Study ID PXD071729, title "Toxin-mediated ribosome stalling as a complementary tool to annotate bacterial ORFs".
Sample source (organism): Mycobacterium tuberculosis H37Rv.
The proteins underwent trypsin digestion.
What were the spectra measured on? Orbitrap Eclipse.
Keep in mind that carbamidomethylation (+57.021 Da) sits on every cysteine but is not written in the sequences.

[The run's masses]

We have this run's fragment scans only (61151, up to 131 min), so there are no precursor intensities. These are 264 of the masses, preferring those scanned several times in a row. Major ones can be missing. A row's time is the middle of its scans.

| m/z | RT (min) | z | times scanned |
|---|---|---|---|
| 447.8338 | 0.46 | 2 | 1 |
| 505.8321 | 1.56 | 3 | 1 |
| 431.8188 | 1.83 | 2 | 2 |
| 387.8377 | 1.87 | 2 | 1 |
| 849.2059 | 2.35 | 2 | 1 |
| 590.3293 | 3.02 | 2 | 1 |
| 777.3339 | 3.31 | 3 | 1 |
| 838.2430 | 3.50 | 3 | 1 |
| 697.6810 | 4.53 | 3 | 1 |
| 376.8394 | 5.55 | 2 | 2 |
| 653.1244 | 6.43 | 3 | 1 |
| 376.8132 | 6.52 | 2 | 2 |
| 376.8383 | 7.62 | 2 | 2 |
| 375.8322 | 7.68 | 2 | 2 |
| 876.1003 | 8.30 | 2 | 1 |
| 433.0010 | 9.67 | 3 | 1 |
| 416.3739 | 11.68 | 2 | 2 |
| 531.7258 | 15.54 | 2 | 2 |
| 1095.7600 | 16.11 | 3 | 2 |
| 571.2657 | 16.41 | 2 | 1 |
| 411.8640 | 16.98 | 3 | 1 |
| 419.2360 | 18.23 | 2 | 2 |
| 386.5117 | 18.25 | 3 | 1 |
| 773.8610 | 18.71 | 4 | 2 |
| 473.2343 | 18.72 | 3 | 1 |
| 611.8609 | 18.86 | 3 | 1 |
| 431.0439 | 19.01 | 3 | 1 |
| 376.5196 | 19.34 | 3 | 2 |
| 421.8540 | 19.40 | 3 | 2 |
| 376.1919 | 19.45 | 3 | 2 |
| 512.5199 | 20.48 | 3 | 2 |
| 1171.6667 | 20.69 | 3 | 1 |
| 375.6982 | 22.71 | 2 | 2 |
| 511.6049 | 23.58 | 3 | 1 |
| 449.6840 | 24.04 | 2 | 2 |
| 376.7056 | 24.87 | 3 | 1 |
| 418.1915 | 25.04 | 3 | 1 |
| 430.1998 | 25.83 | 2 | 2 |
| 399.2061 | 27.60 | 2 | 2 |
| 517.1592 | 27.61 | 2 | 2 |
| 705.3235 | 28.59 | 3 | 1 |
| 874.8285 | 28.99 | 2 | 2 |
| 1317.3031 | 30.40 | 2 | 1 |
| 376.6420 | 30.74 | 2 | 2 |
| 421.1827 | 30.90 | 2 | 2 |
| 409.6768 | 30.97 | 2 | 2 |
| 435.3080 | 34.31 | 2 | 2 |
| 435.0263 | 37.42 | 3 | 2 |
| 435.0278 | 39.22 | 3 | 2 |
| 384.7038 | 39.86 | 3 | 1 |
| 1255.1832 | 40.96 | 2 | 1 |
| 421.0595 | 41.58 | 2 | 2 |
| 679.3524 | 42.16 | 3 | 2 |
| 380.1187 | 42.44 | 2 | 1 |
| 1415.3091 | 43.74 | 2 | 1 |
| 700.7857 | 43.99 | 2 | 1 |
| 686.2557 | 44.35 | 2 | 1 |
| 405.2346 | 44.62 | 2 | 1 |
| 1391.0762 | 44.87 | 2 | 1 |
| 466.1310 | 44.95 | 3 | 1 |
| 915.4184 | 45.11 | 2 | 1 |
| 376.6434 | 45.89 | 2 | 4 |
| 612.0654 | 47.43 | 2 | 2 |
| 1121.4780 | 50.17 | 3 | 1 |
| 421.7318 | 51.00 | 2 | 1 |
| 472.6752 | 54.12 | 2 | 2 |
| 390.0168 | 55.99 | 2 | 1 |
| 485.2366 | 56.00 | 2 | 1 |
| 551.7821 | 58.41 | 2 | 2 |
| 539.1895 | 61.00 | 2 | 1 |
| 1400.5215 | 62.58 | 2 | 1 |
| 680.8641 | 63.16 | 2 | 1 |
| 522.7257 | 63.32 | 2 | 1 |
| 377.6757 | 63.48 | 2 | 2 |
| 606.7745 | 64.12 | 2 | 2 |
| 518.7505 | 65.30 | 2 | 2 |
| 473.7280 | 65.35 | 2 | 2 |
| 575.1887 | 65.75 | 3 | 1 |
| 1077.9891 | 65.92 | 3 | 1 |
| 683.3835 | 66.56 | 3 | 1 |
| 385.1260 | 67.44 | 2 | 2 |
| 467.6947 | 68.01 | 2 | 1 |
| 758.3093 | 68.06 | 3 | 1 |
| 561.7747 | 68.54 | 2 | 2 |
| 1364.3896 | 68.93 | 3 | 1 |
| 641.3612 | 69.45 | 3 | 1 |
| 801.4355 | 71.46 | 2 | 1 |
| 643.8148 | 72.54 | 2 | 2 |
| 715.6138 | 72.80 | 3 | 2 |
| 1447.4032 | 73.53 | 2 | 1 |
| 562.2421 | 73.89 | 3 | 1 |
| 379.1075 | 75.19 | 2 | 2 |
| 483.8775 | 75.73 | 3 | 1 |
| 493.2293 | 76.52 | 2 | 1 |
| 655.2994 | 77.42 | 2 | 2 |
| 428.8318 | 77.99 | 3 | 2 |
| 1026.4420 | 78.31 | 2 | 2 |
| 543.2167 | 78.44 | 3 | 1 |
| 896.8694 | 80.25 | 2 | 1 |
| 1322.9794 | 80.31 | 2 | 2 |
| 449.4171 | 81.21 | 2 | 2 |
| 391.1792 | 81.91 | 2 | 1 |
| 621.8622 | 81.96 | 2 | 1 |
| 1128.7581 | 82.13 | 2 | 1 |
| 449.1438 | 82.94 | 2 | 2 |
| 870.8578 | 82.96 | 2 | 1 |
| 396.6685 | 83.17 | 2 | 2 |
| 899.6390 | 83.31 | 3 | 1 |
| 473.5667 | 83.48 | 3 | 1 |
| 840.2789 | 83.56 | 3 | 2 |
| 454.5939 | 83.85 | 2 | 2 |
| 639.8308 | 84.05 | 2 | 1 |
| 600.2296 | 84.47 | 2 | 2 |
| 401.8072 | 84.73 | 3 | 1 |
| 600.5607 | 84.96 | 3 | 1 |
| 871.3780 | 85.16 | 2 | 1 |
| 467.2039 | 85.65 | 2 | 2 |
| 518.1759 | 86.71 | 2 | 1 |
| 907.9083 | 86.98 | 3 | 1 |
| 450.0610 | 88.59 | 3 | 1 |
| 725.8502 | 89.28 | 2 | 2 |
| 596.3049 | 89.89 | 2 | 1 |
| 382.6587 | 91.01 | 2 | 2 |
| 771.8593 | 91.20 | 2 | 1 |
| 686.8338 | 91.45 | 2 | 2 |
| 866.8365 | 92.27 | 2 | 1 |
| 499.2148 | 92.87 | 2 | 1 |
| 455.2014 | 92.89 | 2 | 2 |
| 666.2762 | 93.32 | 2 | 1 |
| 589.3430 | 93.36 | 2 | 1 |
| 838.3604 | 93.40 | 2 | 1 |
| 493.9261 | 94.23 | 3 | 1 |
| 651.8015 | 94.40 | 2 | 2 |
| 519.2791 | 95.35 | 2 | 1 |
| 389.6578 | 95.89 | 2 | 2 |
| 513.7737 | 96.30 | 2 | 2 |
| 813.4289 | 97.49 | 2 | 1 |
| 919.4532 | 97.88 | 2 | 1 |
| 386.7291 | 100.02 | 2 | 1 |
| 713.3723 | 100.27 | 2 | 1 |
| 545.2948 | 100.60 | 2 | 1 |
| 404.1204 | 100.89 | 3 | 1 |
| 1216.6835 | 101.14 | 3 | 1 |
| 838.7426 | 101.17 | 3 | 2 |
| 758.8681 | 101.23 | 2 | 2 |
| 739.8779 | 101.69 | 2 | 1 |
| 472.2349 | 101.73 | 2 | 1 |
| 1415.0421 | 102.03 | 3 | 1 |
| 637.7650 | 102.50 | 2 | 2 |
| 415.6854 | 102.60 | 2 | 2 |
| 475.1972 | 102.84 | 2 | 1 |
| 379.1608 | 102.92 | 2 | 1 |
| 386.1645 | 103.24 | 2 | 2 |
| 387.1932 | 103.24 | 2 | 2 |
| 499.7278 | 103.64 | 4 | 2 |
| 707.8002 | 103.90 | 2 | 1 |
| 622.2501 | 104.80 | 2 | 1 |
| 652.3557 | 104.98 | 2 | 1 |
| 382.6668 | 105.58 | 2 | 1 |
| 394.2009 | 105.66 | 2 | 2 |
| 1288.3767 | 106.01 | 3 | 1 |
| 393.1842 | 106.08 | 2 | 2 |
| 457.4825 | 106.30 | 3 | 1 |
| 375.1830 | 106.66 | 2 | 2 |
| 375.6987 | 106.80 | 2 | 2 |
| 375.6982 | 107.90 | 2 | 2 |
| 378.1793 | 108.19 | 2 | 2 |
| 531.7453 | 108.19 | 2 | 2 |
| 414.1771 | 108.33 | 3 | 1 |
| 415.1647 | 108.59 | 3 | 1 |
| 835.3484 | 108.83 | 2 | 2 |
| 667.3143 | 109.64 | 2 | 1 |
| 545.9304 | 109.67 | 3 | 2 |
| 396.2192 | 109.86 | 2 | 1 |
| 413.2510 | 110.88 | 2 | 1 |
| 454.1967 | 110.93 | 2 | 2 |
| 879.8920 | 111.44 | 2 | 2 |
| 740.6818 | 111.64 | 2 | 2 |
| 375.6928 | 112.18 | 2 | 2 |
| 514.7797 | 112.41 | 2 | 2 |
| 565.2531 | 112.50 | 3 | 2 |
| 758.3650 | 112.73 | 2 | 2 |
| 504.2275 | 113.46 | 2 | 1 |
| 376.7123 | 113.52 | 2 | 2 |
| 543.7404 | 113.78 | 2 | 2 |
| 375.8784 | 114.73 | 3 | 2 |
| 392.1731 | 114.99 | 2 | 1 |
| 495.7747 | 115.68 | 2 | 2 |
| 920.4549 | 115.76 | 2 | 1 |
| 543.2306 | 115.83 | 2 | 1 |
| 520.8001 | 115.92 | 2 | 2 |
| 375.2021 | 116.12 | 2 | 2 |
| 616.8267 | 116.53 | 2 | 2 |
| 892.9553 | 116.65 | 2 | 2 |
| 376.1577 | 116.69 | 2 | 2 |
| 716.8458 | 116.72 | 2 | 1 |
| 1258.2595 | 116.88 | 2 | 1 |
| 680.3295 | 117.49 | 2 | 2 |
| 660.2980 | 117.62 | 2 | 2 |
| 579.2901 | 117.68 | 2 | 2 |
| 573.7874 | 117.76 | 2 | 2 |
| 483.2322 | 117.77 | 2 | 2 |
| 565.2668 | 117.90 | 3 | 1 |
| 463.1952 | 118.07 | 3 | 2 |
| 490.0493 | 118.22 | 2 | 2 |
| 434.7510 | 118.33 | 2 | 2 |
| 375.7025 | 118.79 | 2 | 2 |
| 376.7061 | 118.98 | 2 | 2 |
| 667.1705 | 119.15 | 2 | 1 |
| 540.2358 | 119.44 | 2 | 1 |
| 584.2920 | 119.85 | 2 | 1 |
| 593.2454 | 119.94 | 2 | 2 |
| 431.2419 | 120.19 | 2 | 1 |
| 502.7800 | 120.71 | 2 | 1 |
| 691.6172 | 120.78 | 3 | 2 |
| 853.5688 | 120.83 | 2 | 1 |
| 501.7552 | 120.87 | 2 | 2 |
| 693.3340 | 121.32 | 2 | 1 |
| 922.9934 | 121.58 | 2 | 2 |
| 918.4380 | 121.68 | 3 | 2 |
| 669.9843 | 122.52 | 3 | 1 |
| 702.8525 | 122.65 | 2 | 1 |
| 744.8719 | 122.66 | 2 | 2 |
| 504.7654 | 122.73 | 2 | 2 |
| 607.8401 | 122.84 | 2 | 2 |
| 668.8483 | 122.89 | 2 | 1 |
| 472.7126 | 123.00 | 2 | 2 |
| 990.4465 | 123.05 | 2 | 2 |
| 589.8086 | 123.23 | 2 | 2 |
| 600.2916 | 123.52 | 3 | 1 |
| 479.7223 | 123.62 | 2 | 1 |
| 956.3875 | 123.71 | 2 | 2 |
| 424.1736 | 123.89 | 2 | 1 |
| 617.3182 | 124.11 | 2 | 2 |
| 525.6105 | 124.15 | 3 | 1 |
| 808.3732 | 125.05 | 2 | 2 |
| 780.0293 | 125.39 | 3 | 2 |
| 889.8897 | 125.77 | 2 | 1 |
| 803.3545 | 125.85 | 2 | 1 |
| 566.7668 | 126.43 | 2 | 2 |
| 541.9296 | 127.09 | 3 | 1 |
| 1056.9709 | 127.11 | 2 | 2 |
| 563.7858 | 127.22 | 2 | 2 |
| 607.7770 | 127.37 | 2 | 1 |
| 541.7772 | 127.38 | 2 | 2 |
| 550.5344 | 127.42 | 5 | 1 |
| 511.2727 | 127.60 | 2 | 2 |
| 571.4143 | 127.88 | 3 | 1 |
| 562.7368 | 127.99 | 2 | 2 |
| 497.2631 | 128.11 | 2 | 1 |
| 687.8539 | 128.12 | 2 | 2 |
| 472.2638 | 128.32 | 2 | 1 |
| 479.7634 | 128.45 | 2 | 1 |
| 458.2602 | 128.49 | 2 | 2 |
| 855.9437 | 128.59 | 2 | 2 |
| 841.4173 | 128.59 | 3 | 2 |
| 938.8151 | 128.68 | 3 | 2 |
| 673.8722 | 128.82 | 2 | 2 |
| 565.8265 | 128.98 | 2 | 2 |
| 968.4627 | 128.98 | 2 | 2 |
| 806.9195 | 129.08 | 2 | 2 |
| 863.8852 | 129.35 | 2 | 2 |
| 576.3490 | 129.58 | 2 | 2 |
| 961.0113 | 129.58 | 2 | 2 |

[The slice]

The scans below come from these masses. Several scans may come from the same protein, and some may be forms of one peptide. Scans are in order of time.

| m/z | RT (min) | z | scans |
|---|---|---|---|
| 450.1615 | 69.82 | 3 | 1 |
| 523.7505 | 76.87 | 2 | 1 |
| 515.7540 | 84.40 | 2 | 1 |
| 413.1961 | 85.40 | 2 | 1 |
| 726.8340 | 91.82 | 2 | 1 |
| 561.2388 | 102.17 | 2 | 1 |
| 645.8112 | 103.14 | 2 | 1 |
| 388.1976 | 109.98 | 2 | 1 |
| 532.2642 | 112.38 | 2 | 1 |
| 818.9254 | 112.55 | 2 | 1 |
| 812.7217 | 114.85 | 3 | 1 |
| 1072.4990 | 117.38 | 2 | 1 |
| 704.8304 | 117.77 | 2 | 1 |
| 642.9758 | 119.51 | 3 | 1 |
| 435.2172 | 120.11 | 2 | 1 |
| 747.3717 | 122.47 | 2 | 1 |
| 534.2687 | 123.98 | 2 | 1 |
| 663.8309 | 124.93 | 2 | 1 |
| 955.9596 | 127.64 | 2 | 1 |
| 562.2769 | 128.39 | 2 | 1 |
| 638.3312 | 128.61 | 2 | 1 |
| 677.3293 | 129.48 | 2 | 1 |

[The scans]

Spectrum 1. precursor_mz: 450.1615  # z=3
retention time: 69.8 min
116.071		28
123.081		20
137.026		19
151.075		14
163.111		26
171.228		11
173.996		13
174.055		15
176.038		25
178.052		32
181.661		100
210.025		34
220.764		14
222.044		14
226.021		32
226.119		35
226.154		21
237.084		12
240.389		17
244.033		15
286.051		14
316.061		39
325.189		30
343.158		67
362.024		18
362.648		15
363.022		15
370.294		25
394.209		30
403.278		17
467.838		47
Ions assigned: none made
Peptide call: no confident match

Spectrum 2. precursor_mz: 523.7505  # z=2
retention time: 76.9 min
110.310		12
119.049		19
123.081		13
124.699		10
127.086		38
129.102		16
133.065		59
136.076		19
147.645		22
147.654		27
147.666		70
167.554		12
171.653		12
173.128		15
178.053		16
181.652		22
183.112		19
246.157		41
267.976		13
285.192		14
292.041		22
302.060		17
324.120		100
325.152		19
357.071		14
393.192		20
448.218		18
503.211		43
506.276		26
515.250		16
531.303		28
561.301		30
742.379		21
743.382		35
Ions assigned: 246.157 -> y2 +AR, 393.192 -> y3 +M(ox), 506.276 -> y4 +L, 325.152 -> b3 +(pyro)-QVN, 183.112 -> a2
Peptide call: (pyro)-QVNSELM(ox)AR
Confidence in the match: fairly confident
Not ruled out: none
Protein: Probable multifunctional mycocerosic acid synthase membrane-associated Mas (mas, I6Y231)

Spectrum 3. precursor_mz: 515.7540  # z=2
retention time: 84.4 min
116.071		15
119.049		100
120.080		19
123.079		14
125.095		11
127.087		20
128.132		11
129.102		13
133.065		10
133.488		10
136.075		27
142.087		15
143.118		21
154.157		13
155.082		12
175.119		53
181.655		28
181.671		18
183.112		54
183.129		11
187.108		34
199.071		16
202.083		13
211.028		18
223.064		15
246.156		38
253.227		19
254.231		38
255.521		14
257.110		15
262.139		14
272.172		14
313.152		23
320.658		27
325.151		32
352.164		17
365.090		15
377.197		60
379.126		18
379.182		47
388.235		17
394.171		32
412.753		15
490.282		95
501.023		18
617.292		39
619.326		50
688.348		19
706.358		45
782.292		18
Relative to scan 2, the neutral mass is about 15.99 Da lighter. The peaks in common include scan 2's b3 and y2. Moved by the same mass: that scan's y3 to 377.197, y4 to 490.282.
Ions assigned: 175.119 -> y1 +R, 246.156 -> y2 +A, 377.197 -> y3 +M, 490.282 -> y4 +L, 619.326 -> y5 +E, 706.358 -> y6 +S, 325.151 -> b3 +(pyro)-QVN, 688.348 -> y6-H2O, 394.171 -> b4-H2O, 183.112 -> a2
Peptide call: (pyro)-QVNSELMAR
Confidence in the match: confident
Not ruled out: none
Protein: Probable multifunctional mycocerosic acid synthase membrane-associated Mas (mas, I6Y231)

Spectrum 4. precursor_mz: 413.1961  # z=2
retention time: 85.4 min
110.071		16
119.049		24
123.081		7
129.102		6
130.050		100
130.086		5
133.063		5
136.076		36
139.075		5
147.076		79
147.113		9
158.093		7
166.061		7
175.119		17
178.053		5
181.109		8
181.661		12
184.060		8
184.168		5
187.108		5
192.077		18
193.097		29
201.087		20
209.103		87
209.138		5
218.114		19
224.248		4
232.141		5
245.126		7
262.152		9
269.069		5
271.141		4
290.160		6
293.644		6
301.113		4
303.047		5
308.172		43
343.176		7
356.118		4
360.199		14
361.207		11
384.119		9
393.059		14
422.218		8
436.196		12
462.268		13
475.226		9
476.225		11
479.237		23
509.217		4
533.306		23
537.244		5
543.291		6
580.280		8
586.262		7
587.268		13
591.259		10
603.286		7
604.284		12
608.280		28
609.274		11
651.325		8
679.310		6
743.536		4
Ions assigned: 147.076 -> y1 +Q, 218.114 -> y2 +A, 209.103 -> b2 +AH, 308.172 -> b3 +V, 422.218 -> b4 +N, 479.237 -> b5 +G, 608.280 -> b6 +E, 679.310 -> b7 +A, 130.050 -> y1-NH3, 201.087 -> y2-NH3, 290.160 -> b3-H2O, 591.259 -> b6-NH3, 181.109 -> a2, 651.325 -> a7, 271.141 -> VNG internal, 301.113 -> NGE internal, 110.071 -> imm(H)
Peptide call: AHVNGEAQ
Confidence in the match: confident
Not ruled out: none
Protein: ATP-dependent Clp protease proteolytic subunit 1 (clpP1, P9WPC5)

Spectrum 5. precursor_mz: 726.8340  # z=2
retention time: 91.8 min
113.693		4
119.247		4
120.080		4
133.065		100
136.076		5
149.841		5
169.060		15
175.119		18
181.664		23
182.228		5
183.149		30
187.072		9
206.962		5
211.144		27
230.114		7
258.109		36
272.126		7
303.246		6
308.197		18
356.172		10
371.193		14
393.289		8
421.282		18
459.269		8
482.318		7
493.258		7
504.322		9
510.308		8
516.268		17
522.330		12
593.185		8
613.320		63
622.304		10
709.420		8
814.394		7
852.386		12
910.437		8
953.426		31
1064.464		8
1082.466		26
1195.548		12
Ions assigned: 175.119 -> y1 +R, 493.258 -> y4 +FGN, 622.304 -> y5 +E, 852.386 -> y7 +TE, 953.426 -> y8 +T, 1082.466 -> y9 +E, 1195.548 -> y10 +L, 187.072 -> b2 +(ac)-SG, 258.109 -> b3 +A, 371.193 -> b4 +L, 1064.464 -> y9-H2O, 169.060 -> b2-H2O, 230.114 -> a3, 120.080 -> imm(F)
Peptide call: (ac)-SGALETTEEFGNR
Confidence in the match: confident
Not ruled out: none
Protein: S-adenosylmethionine-dependent methyltransferase Rv2258c (Rv2258c, O53532)

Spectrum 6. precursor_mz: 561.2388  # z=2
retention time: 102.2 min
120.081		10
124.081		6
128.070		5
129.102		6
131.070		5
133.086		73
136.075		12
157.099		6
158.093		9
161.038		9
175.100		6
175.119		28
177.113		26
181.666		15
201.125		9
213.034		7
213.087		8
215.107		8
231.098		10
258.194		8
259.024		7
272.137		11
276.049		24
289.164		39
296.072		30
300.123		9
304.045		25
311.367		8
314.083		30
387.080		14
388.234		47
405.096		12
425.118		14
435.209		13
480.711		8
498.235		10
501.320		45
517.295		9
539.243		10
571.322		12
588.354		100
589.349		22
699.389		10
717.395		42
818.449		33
Ions assigned: none made
Peptide call: no reliable match

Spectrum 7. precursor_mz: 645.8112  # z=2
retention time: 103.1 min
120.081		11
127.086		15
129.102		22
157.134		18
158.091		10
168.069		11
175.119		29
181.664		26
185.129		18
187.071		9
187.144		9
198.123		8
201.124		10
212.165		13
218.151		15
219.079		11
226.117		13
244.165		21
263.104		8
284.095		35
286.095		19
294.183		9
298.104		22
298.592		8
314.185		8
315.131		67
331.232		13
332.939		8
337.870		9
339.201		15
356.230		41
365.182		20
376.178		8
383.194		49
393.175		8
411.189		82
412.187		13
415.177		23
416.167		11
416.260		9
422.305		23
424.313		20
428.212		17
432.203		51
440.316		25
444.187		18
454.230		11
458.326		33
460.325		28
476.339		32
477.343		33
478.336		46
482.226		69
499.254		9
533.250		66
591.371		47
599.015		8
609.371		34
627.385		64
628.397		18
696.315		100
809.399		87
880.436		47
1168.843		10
Ions assigned: 175.119 -> y1 +R, 432.203 -> y3 +PC, 533.250 -> y4 +T, 696.315 -> y5 +Y, 809.399 -> y6 +L, 880.436 -> y7 +A, 298.104 -> b3 +(pyro)-QGE, 411.189 -> b4 +L, 482.226 -> b5 +A, 158.091 -> y1-NH3, 415.177 -> y3-NH3, 393.175 -> b4-H2O, 383.194 -> a4, 454.230 -> a5
Peptide call: (pyro)-QGELALYTPCR
Confidence in the match: confident
Not ruled out: none
Protein: 3-methyl-2-oxobutanoate dehydrogenase subunit alpha (bkdA, P9WIS3)

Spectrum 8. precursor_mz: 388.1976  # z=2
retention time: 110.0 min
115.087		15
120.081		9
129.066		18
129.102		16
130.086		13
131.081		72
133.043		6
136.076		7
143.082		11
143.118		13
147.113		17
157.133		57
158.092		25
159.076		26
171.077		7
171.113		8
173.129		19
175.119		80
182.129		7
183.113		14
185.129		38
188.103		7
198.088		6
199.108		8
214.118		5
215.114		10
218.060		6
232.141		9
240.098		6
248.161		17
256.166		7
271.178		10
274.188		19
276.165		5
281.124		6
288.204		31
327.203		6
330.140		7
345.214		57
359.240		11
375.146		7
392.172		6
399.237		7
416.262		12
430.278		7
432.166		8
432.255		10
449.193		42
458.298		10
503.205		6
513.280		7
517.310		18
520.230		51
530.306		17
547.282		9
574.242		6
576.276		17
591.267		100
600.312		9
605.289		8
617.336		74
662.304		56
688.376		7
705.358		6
Ions assigned: 175.119 -> y1 +R, 232.141 -> y2 +G, 392.172 -> y3 +C, 449.193 -> y4 +G, 520.230 -> y5 +A, 591.267 -> y6 +A, 662.304 -> y7 +A, 185.129 -> b2 +LA, 256.166 -> b3 +A, 327.203 -> b4 +A, 158.092 -> y1-NH3, 215.114 -> y2-NH3, 375.146 -> y3-NH3, 432.166 -> y4-NH3, 503.205 -> y5-NH3, 574.242 -> y6-NH3, 157.133 -> a2, 115.087 -> AA-CO internal, 129.066 -> AG internal, 143.082 -> AA internal, 214.118 -> AAA internal, 218.060 -> GC internal, 133.043 -> imm(C(cam))
Peptide call: LAAAGCGR
Confidence in the match: confident
Not ruled out: none
Protein: Probable multifunctional mycocerosic acid synthase membrane-associated Mas (mas, I6Y231)
Looks chimeric with: SASNQLR, 2+, precursor 388.21. Ions: 159.076 -> b2, 288.204 -> y2, 416.262 -> y3, 530.306 -> y4, 617.336 -> y5, 688.376 -> y6

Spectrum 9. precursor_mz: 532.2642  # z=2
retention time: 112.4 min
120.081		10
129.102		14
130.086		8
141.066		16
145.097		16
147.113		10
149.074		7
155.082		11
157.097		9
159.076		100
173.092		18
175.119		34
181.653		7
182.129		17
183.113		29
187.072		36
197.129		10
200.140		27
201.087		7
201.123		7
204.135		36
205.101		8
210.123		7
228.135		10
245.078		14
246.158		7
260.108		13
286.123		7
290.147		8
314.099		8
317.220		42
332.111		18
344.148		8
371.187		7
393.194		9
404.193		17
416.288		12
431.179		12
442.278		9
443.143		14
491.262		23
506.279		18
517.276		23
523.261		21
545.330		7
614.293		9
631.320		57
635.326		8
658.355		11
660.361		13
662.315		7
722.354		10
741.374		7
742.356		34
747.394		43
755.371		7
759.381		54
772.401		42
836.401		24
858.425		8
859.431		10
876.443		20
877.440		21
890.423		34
Compared with scan 2, the neutral mass is about 17.03 Da heavier. Recurring here: scan 2's y2, y3 and y4.
Ions assigned: 175.119 -> y1 +R, 246.158 -> y2 +A, 393.194 -> y3 +M(ox), 506.279 -> y4 +L, 635.326 -> y5 +E, 722.354 -> y6 +S, 836.401 -> y7 +N, 228.135 -> b2 +QV, 442.278 -> y4-CH4SO, 658.355 -> y6-CH4SO, 772.401 -> y7-CH4SO, 210.123 -> b2-H2O, 200.140 -> a2, 523.261 -> prec-H2O 2+
Peptide call: QVNSELM(ox)AR
Confidence in the match: fairly confident
Not ruled out: none
Protein: Probable multifunctional mycocerosic acid synthase membrane-associated Mas (mas, I6Y231)

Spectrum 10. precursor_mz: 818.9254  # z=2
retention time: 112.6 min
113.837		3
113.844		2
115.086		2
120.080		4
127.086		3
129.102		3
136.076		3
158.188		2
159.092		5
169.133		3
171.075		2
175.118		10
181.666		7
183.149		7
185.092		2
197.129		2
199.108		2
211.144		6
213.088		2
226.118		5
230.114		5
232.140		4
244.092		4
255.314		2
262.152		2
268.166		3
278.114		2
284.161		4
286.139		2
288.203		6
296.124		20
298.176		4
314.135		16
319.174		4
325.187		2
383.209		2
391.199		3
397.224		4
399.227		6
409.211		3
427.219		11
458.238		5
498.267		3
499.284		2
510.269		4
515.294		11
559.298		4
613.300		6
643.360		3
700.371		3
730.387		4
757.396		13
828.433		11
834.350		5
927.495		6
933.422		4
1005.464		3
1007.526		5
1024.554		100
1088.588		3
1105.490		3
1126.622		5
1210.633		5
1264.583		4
Ions assigned: 175.118 -> y1 +R, 232.140 -> y2 +G, 319.174 -> y3 +S, 515.294 -> y5 +PV, 643.360 -> y6 +Q, 700.371 -> y7 +G, 757.396 -> y8 +G, 828.433 -> y9 +A, 927.495 -> y10 +V, 1024.554 -> y11 +P, 1210.633 -> y12 +W, 314.135 -> b3 +(ac)-SSP, 427.219 -> b4 +L, 613.300 -> b5 +W, 498.267 -> y5-NH3, 1007.526 -> y11-NH3, 296.124 -> b3-H2O, 409.211 -> b4-H2O, 286.139 -> a3, 399.227 -> a4, 169.133 -> PV-CO internal, 183.149 -> PL-CO internal, 185.092 -> SP internal, 197.129 -> PV internal, 211.144 -> PL internal, 226.118 -> QP internal, 268.166 -> PVA internal, 284.161 -> PVS internal, 298.176 -> SPL internal, 325.187 -> QPV internal, 383.209 -> WPV internal, 397.224 -> PLW internal, 510.269 -> PVAGGQ internal, 159.092 -> imm(W)
Peptide call: (ac)-SSPLWPVAGGQPVSGR
Confidence in the match: confident
Not ruled out: none
Protein: PPE family protein (ERS007681_00664, A0A0T9AVQ5)

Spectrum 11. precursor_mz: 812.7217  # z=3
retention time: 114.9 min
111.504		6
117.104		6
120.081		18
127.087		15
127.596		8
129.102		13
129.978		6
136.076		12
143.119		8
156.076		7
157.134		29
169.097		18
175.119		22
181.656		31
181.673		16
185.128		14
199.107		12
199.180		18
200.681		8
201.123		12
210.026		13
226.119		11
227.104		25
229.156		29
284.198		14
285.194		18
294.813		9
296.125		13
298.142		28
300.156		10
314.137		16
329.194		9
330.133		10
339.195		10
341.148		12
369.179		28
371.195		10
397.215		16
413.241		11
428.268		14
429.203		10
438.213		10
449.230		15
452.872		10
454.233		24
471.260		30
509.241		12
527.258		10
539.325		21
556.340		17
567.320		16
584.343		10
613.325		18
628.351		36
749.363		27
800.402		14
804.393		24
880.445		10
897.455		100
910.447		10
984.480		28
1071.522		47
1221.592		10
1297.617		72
Ions assigned: 175.119 -> y1 +R, 329.194 -> y3 +GP, 428.268 -> y4 +V, 628.351 -> y6 +AE, 800.402 -> y8 +GD, 897.455 -> y9 +P, 449.230 -> y9 2+, 984.480 -> y10 +S, 1071.522 -> y11 +S, 1297.617 -> y13 +PE, 185.128 -> b2 +AI, 284.198 -> b3 +V, 413.241 -> b4 +E, 613.325 -> b6 +EA, 910.447 -> b9 +PAE, 527.258 -> y11-H2O 2+, 157.134 -> a2, 296.125 -> PES-H2O internal, 298.142 -> EAP internal, 300.156 -> AEV internal, 314.137 -> PES internal, 330.133 -> EEA internal, 341.148 -> PGDA internal, 369.179 -> EAPA internal, 429.203 -> VEEA internal
Peptide call: AIVEEAPAEASAPESSPGDAEVGPR
Confidence in the match: confident
Not ruled out: none
Protein: Probable multifunctional mycocerosic acid synthase membrane-associated Mas (mas, I6Y231)

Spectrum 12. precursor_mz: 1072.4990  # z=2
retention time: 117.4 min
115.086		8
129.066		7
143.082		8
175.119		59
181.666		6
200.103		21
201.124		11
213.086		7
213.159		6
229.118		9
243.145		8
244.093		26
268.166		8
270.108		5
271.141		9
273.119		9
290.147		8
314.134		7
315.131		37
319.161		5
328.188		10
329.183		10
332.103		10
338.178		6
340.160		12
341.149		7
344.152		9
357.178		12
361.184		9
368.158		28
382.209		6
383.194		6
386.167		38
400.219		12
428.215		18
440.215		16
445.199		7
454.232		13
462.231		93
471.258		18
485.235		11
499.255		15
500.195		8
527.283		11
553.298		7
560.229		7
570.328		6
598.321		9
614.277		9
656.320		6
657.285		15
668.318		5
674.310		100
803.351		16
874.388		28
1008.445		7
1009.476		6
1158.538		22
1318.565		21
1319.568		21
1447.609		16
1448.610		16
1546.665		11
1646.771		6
Ions assigned: 175.119 -> y1 +R, 290.147 -> y2 +D, 361.184 -> y3 +A, 462.231 -> y4 +T, 674.310 -> y6 +PD, 803.351 -> y7 +E, 874.388 -> y8 +A, 1158.538 -> y11 +GNI, 1318.565 -> y12 +C, 1447.609 -> y13 +E, 1546.665 -> y14 +V, 143.082 -> b2 +AA, 200.103 -> b3 +G, 271.141 -> b4 +A, 386.167 -> b5 +D, 499.255 -> b6 +I, 598.321 -> b7 +V, 273.119 -> y2-NH3, 344.152 -> y3-NH3, 445.199 -> y4-NH3, 560.229 -> y5-NH3, 657.285 -> y6-NH3, 368.158 -> b5-H2O, 115.086 -> a2, 243.145 -> a4, 471.258 -> a6, 570.328 -> a7, 129.066 -> AG internal, 201.124 -> DI-CO internal, 213.086 -> PD internal, 213.159 -> IV internal, 229.118 -> DI internal, 244.093 -> GAD internal, 314.134 -> PDT internal, 315.131 -> AGAD internal, 328.188 -> DIV internal, 332.103 -> CGN internal, 357.178 -> GADI internal, 428.215 -> NIAE internal, 500.195 -> PDTAD internal, 1319.568 -> y12 13C, 1448.610 -> y13 13C
Peptide call: AAGADIVVECGNIAEPDTADR
Confidence in the match: confident
Not ruled out: none
Protein: Probable multifunctional mycocerosic acid synthase membrane-associated Mas (mas, I6Y231)

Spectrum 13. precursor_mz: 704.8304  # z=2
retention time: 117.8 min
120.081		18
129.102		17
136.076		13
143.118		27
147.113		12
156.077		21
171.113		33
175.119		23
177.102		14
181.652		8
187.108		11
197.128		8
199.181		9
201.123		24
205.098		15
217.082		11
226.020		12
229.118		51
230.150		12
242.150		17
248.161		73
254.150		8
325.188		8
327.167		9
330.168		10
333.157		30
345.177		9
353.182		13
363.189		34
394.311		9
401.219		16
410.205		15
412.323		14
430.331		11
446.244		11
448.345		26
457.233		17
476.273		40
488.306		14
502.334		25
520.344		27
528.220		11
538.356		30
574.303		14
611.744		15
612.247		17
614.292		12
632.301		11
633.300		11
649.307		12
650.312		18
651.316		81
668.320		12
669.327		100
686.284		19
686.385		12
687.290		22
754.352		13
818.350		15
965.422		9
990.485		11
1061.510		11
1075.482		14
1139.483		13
Ions assigned: 156.077 -> y1 +H, 614.292 -> y6, 818.350 -> y8 +GM(ox), 965.422 -> y9 +F, 1139.483 -> y11 +SS, 171.113 -> b2 +VA, 754.352 -> y8-CH4SO, 1075.482 -> y11-CH4SO, 143.118 -> a2, 120.081 -> imm(F)
Peptide call: VAVSSFGM(ox)SGTNVH
Confidence in the match: fairly confident
Not ruled out: none
Protein: Probable multifunctional mycocerosic acid synthase membrane-associated Mas (mas, I6Y231)

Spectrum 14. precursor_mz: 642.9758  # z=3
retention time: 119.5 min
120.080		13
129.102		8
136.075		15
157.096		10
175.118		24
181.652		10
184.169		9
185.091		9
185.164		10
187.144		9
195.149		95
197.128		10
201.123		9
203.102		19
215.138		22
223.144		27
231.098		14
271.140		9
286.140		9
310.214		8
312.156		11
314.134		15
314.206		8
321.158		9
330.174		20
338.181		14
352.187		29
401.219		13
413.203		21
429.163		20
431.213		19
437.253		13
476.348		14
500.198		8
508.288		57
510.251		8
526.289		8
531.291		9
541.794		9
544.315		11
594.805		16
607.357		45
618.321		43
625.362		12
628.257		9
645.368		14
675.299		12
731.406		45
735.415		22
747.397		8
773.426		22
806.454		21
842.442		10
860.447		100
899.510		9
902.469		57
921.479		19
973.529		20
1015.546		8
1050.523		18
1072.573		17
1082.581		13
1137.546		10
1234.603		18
Ions assigned: 175.118 -> y1 +R, 338.181 -> y2 +Y, 437.253 -> y3 +V, 508.288 -> y4 +A, 607.357 -> y5 +V, 735.415 -> y6 +Q, 806.454 -> y7 +A, 921.479 -> y8 +D, 1050.523 -> y9 +E, 1137.546 -> y10 +S, 1234.603 -> y11 +P, 231.098 -> b2 +TE, 321.158 -> y2-NH3, 314.134 -> b3-H2O, 675.299 -> b6-H2O, 203.102 -> a2, 429.163 -> PSED internal, 500.198 -> PSEDA internal, 628.257 -> PSEDAQ internal, 136.075 -> imm(Y)
Peptide call: TETLTM(ox)PSEDAQVAVYR
Confidence in the match: confident
Not ruled out: none
Protein: Probable multifunctional mycocerosic acid synthase membrane-associated Mas (mas, I6Y231)

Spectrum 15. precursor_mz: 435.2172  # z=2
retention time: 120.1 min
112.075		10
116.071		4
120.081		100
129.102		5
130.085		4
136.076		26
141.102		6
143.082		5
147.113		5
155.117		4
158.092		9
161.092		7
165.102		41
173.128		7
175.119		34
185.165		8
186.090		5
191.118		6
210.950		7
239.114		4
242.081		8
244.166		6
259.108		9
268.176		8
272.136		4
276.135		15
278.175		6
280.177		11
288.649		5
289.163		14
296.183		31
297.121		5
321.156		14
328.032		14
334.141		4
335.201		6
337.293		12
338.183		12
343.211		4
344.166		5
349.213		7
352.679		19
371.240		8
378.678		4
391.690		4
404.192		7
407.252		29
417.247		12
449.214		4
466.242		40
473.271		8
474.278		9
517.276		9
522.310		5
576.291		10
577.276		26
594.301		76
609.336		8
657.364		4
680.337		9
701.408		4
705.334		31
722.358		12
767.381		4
Ions assigned: 175.119 -> y1 +R, 338.183 -> y2 +Y, 466.242 -> y4 +GA, 594.301 -> y5 +Q, 722.358 -> y6 +Q, 276.135 -> b2 +FQ, 404.192 -> b3 +Q, 158.092 -> y1-NH3, 321.156 -> y2-NH3, 449.214 -> y4-NH3, 577.276 -> y5-NH3, 705.334 -> y6-NH3, 259.108 -> b2-NH3, 120.081 -> imm(F), 136.076 -> imm(Y)
Peptide call: FQQGAYR
Confidence in the match: confident
Not ruled out: none
Protein: Probable multifunctional mycocerosic acid synthase membrane-associated Mas (mas, I6Y231)

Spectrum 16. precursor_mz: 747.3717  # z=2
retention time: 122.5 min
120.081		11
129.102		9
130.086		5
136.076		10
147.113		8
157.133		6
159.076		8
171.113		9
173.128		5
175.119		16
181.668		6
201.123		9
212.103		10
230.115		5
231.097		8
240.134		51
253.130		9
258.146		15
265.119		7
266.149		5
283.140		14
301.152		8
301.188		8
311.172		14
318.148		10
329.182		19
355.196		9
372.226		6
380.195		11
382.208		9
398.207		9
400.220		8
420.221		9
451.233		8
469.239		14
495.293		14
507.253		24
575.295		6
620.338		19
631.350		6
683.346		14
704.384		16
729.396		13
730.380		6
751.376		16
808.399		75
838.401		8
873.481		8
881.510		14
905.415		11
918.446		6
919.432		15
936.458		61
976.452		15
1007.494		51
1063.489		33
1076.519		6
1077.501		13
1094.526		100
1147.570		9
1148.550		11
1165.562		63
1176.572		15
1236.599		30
Ions assigned: 175.119 -> y1 +R, 420.221 -> y4 +STG, 507.253 -> y5 +S, 620.338 -> y6 +L, 751.376 -> y7 +M, 808.399 -> y8 +G, 936.458 -> y9 +Q, 1007.494 -> y10 +A, 1094.526 -> y11 +S, 1165.562 -> y12 +A, 1236.599 -> y13 +A, 159.076 -> b2 +AS, 258.146 -> b3 +V, 329.182 -> b4 +A, 400.220 -> b5 +A, 918.446 -> y9-H2O, 919.432 -> y9-NH3, 1076.519 -> y11-H2O, 1077.501 -> y11-NH3, 240.134 -> b3-H2O, 311.172 -> b4-H2O, 382.208 -> b5-H2O, 469.239 -> b6-H2O, 301.188 -> a4, 372.226 -> a5, 171.113 -> VA internal, 173.128 -> LS-CO internal, 201.123 -> LS internal, 212.103 -> AAS-H2O internal, 230.115 -> AAS internal, 301.152 -> AASA internal
Peptide call: ASVAASAQGMLSSTGR
Confidence in the match: confident
Not ruled out: none
Protein: Probable multifunctional mycocerosic acid synthase membrane-associated Mas (mas, I6Y231)

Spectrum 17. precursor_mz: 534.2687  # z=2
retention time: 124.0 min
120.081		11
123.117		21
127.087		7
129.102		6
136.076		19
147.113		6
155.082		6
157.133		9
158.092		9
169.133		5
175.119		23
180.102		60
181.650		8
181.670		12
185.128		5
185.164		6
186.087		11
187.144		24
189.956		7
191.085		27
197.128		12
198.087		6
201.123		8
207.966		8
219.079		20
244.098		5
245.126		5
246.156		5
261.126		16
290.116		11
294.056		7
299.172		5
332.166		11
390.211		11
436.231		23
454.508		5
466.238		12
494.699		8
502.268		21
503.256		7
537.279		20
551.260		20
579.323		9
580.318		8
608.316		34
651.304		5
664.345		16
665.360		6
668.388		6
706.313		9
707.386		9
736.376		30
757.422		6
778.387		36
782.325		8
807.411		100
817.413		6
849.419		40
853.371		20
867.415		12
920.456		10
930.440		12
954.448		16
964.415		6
Ions assigned: 175.119 -> y1 +R, 390.211 -> y4 +GAS, 537.279 -> y5 +F, 608.316 -> y6 +A, 736.376 -> y7 +Q, 807.411 -> y8 +A, 954.448 -> y9 +M(ox), 261.126 -> b2 +LM(ox), 332.166 -> b3 +A, 158.092 -> y1-NH3, 245.126 -> y2-NH3, 197.128 -> b2-CH4SO, 502.268 -> prec-CH4SO 2+, 120.081 -> imm(F)
Peptide call: LM(ox)AQAFGASR
Confidence in the match: confident
Not ruled out: none
Protein: S-adenosylmethionine-dependent methyltransferase Rv2258c (Rv2258c, O53532)

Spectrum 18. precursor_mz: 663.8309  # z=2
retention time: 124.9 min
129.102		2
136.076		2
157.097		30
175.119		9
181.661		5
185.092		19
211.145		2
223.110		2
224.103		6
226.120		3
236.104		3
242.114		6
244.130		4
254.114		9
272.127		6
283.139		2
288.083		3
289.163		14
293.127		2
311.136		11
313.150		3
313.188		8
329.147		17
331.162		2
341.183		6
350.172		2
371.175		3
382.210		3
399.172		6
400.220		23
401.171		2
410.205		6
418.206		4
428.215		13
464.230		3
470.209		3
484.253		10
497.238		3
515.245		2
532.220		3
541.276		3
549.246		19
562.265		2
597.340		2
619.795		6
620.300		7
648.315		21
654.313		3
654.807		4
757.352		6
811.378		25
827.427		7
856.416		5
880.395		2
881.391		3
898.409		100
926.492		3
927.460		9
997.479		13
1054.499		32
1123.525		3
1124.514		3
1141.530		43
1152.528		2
Ions assigned: 175.119 -> y1 +R, 484.253 -> y4 +PPD, 597.340 -> y5 +I, 827.427 -> y7 +TE, 926.492 -> y8 +V, 288.083 -> b3 +GDD, 401.171 -> b4 +L, 1152.528 -> b11
Peptide call: GDDLVTEIPPDR
Confidence in the match: fairly confident
Not ruled out: none
Protein: Probable multifunctional mycocerosic acid synthase membrane-associated Mas (mas, I6Y231)
Looks chimeric with: SPSGVSYVMENR, 2+, precursor 663.31. Ions: 185.092 -> b2, 272.127 -> b3, 289.163 -> y2, 329.147 -> b4, 418.206 -> y3, 428.215 -> b5, 515.245 -> b6, 549.246 -> y4, 648.315 -> y5, 811.378 -> y6, 898.409 -> y7, 997.479 -> y8, 1054.499 -> y9, 1141.530 -> y10

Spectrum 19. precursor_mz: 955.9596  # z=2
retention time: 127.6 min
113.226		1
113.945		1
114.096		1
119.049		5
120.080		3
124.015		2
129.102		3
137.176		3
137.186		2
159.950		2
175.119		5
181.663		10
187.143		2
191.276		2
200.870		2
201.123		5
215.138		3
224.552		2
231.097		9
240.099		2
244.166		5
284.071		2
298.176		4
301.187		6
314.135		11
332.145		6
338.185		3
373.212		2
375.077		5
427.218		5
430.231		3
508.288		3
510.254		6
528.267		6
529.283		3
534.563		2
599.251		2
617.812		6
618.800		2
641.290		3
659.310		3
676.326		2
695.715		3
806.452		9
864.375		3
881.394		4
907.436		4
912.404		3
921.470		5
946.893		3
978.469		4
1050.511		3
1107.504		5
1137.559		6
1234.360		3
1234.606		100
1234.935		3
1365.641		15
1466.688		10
Against scan 14, this peptide measures about 16.00 Da lighter. Shared peaks include that scan's y1, y2, y4, y7, y8, y9, y10 and y11.
Ions assigned: 175.119 -> y1 +R, 338.185 -> y2 +Y, 508.288 -> y4 +AV, 806.452 -> y7 +AQV, 921.470 -> y8 +D, 1050.511 -> y9 +E, 1137.559 -> y10 +S, 1234.606 -> y11 +P, 617.812 -> y11 2+, 1365.641 -> y12 +M, 1466.688 -> y13 +T, 231.097 -> b2 +TE, 332.145 -> b3 +T, 314.135 -> b3-H2O, 427.218 -> b4-H2O, 528.267 -> b5-H2O, 659.310 -> b6-H2O, 187.143 -> TL-CO internal, 215.138 -> TL internal
Peptide call: TETLTMPSEDAQVAVYR
Confidence in the match: confident
Not ruled out: none
Protein: Probable multifunctional mycocerosic acid synthase membrane-associated Mas (mas, I6Y231)

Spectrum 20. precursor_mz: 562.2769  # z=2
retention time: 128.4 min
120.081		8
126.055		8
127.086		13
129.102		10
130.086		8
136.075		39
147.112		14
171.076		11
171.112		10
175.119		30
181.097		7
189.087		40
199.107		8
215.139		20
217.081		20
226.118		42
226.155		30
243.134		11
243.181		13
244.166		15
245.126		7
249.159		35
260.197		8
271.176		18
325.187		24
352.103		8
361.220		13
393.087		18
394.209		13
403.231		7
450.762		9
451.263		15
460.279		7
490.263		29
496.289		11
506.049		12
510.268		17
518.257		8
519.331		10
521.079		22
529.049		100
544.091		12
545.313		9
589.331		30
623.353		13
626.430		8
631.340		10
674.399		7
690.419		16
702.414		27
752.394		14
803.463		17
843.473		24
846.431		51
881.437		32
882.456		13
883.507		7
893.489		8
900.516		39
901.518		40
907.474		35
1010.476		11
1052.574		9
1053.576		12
Ions assigned: 147.112 -> y1 +K, 260.197 -> y2 +L, 690.419 -> y6, 907.474 -> y8 +GC, 217.081 -> b2 +SE, 129.102 -> y1-H2O, 130.086 -> y1-NH3, 843.473 -> y8-CH4SO, 189.087 -> a2
Peptide call: SEGCAM(ox)VLLK
Confidence in the match: fairly confident
Not ruled out: none
Protein: Probable multifunctional mycocerosic acid synthase membrane-associated Mas (mas, I6Y231)

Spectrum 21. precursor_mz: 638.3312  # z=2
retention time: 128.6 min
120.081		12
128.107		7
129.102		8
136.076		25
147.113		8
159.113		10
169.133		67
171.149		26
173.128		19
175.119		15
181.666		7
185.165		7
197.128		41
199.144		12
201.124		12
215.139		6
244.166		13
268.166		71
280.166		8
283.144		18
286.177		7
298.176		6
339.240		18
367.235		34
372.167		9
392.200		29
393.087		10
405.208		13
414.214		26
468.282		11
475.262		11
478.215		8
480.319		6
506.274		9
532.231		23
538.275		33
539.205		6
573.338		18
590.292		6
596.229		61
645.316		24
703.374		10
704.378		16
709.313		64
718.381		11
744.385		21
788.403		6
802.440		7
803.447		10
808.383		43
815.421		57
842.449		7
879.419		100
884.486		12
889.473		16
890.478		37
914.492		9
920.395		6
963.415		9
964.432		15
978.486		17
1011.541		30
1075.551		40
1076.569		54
Ions assigned: 175.119 -> y1 +R, 539.205 -> y4 +M(ox)GC, 596.229 -> y5 +G, 709.313 -> y6 +I, 808.383 -> y7 +V, 879.419 -> y8 +A, 978.486 -> y9 +V, 538.275 -> y10 2+ +P, 201.124 -> b2 +VT, 298.176 -> b3 +P, 468.282 -> b5 +VA, 884.486 -> b9, 532.231 -> y5-CH4SO, 645.316 -> y6-CH4SO, 744.385 -> y7-CH4SO, 815.421 -> y8-CH4SO, 914.492 -> y9-CH4SO, 1011.541 -> y10-CH4SO, 506.274 -> y10-CH4SO 2+, 280.166 -> b3-H2O, 173.128 -> a2, 268.166 -> PVA internal, 367.235 -> PVAV internal, 480.319 -> PVAVI internal
Peptide call: VTPVAVIGM(ox)GCR
Confidence in the match: confident
Not ruled out: none
Protein: Probable multifunctional mycocerosic acid synthase membrane-associated Mas (mas, I6Y231)
Looks chimeric with: VVSVSVIDQTAR, 2+, precursor 637.36. Ions: 199.144 -> b2, 286.177 -> b3, 475.262 -> y4, 590.292 -> y5, 703.374 -> y6, 802.440 -> y7, 889.473 -> y8

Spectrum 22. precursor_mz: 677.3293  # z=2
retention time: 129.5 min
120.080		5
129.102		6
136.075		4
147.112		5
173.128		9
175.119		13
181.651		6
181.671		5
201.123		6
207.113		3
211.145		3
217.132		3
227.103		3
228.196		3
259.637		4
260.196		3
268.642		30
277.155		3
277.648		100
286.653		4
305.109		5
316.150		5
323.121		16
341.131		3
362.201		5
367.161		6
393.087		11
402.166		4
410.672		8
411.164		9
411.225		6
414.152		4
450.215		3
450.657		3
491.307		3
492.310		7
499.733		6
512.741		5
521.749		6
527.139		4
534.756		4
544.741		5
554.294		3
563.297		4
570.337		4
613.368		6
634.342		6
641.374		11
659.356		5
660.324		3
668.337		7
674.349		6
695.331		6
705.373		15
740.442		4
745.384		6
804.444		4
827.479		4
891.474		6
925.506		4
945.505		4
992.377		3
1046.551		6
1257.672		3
Ions assigned: 175.119 -> y1 +R, 450.215 -> y4 +AGM(ox), 563.297 -> y5 +L, 634.342 -> y6 +A, 705.373 -> y7 +A, 804.444 -> y8 +V, 891.474 -> y9 +S, 201.123 -> b2 +SL, 316.150 -> b3 +D, 570.337 -> y6-CH4SO, 641.374 -> y7-CH4SO, 740.442 -> y8-CH4SO, 827.479 -> y9-CH4SO, 173.128 -> a2
Peptide call: SLDM(ox)SVAALAGM(ox)R
Confidence in the match: confident
Not ruled out: none
Protein: Probable multifunctional mycocerosic acid synthase membrane-associated Mas (mas, I6Y231)

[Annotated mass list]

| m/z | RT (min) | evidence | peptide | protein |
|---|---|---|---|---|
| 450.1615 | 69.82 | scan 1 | unknown | - |
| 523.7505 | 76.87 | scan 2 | (pyro)-QVNSELM(ox)AR | mas |
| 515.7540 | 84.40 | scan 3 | (pyro)-QVNSELMAR | mas |
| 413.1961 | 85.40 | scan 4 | AHVNGEAQ | clpP1 |
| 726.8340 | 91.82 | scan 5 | (ac)-SGALETTEEFGNR | Rv2258c |
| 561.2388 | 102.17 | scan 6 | unknown | - |
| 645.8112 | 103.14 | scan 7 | (pyro)-QGELALYTPCR | bkdA |
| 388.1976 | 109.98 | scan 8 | LAAAGCGR | mas |
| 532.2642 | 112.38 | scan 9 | QVNSELM(ox)AR | mas |
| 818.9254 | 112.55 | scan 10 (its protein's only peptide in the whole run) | (ac)-SSPLWPVAGGQPVSGR | PPE family protein (A0A0T9AVQ5) (rests on one peptide) |
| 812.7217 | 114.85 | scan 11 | AIVEEAPAEASAPESSPGDAEVGPR | mas |
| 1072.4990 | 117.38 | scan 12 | AAGADIVVECGNIAEPDTADR | mas |
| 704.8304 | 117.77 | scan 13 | VAVSSFGM(ox)SGTNVH | mas |
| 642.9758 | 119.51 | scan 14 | TETLTM(ox)PSEDAQVAVYR | mas |
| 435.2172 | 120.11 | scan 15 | FQQGAYR | mas |
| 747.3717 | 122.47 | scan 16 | ASVAASAQGMLSSTGR | mas |
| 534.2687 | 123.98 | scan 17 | LM(ox)AQAFGASR | Rv2258c |
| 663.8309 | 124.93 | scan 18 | GDDLVTEIPPDR | mas |
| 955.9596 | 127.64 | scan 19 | TETLTMPSEDAQVAVYR | mas |
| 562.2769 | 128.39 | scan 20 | SEGCAM(ox)VLLK | mas |
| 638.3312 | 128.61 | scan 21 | VTPVAVIGM(ox)GCR | mas |
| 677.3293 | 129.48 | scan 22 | SLDM(ox)SVAALAGM(ox)R | mas |

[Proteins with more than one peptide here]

- Scans 2, 3, 8, 9, 11, 12, 13, 14, 15, 16, 18, 19, 20, 21 and 22: 12 peptides of Probable multifunctional mycocerosic acid synthase membrane-associated Mas (mas, I6Y231). These scans cover residues 5-16, 34-45, 212-227, 241-250, 277-293, 410-448, 670-678, 817-829, 1082-1088, 1784-1791 and 1813-1833 of its 2111 residues.
- Scans 5 and 17: 2 peptides of S-adenosylmethionine-dependent methyltransferase Rv2258c (Rv2258c, O53532). These scans cover residues 2-14 and 188-197 of its 353 residues.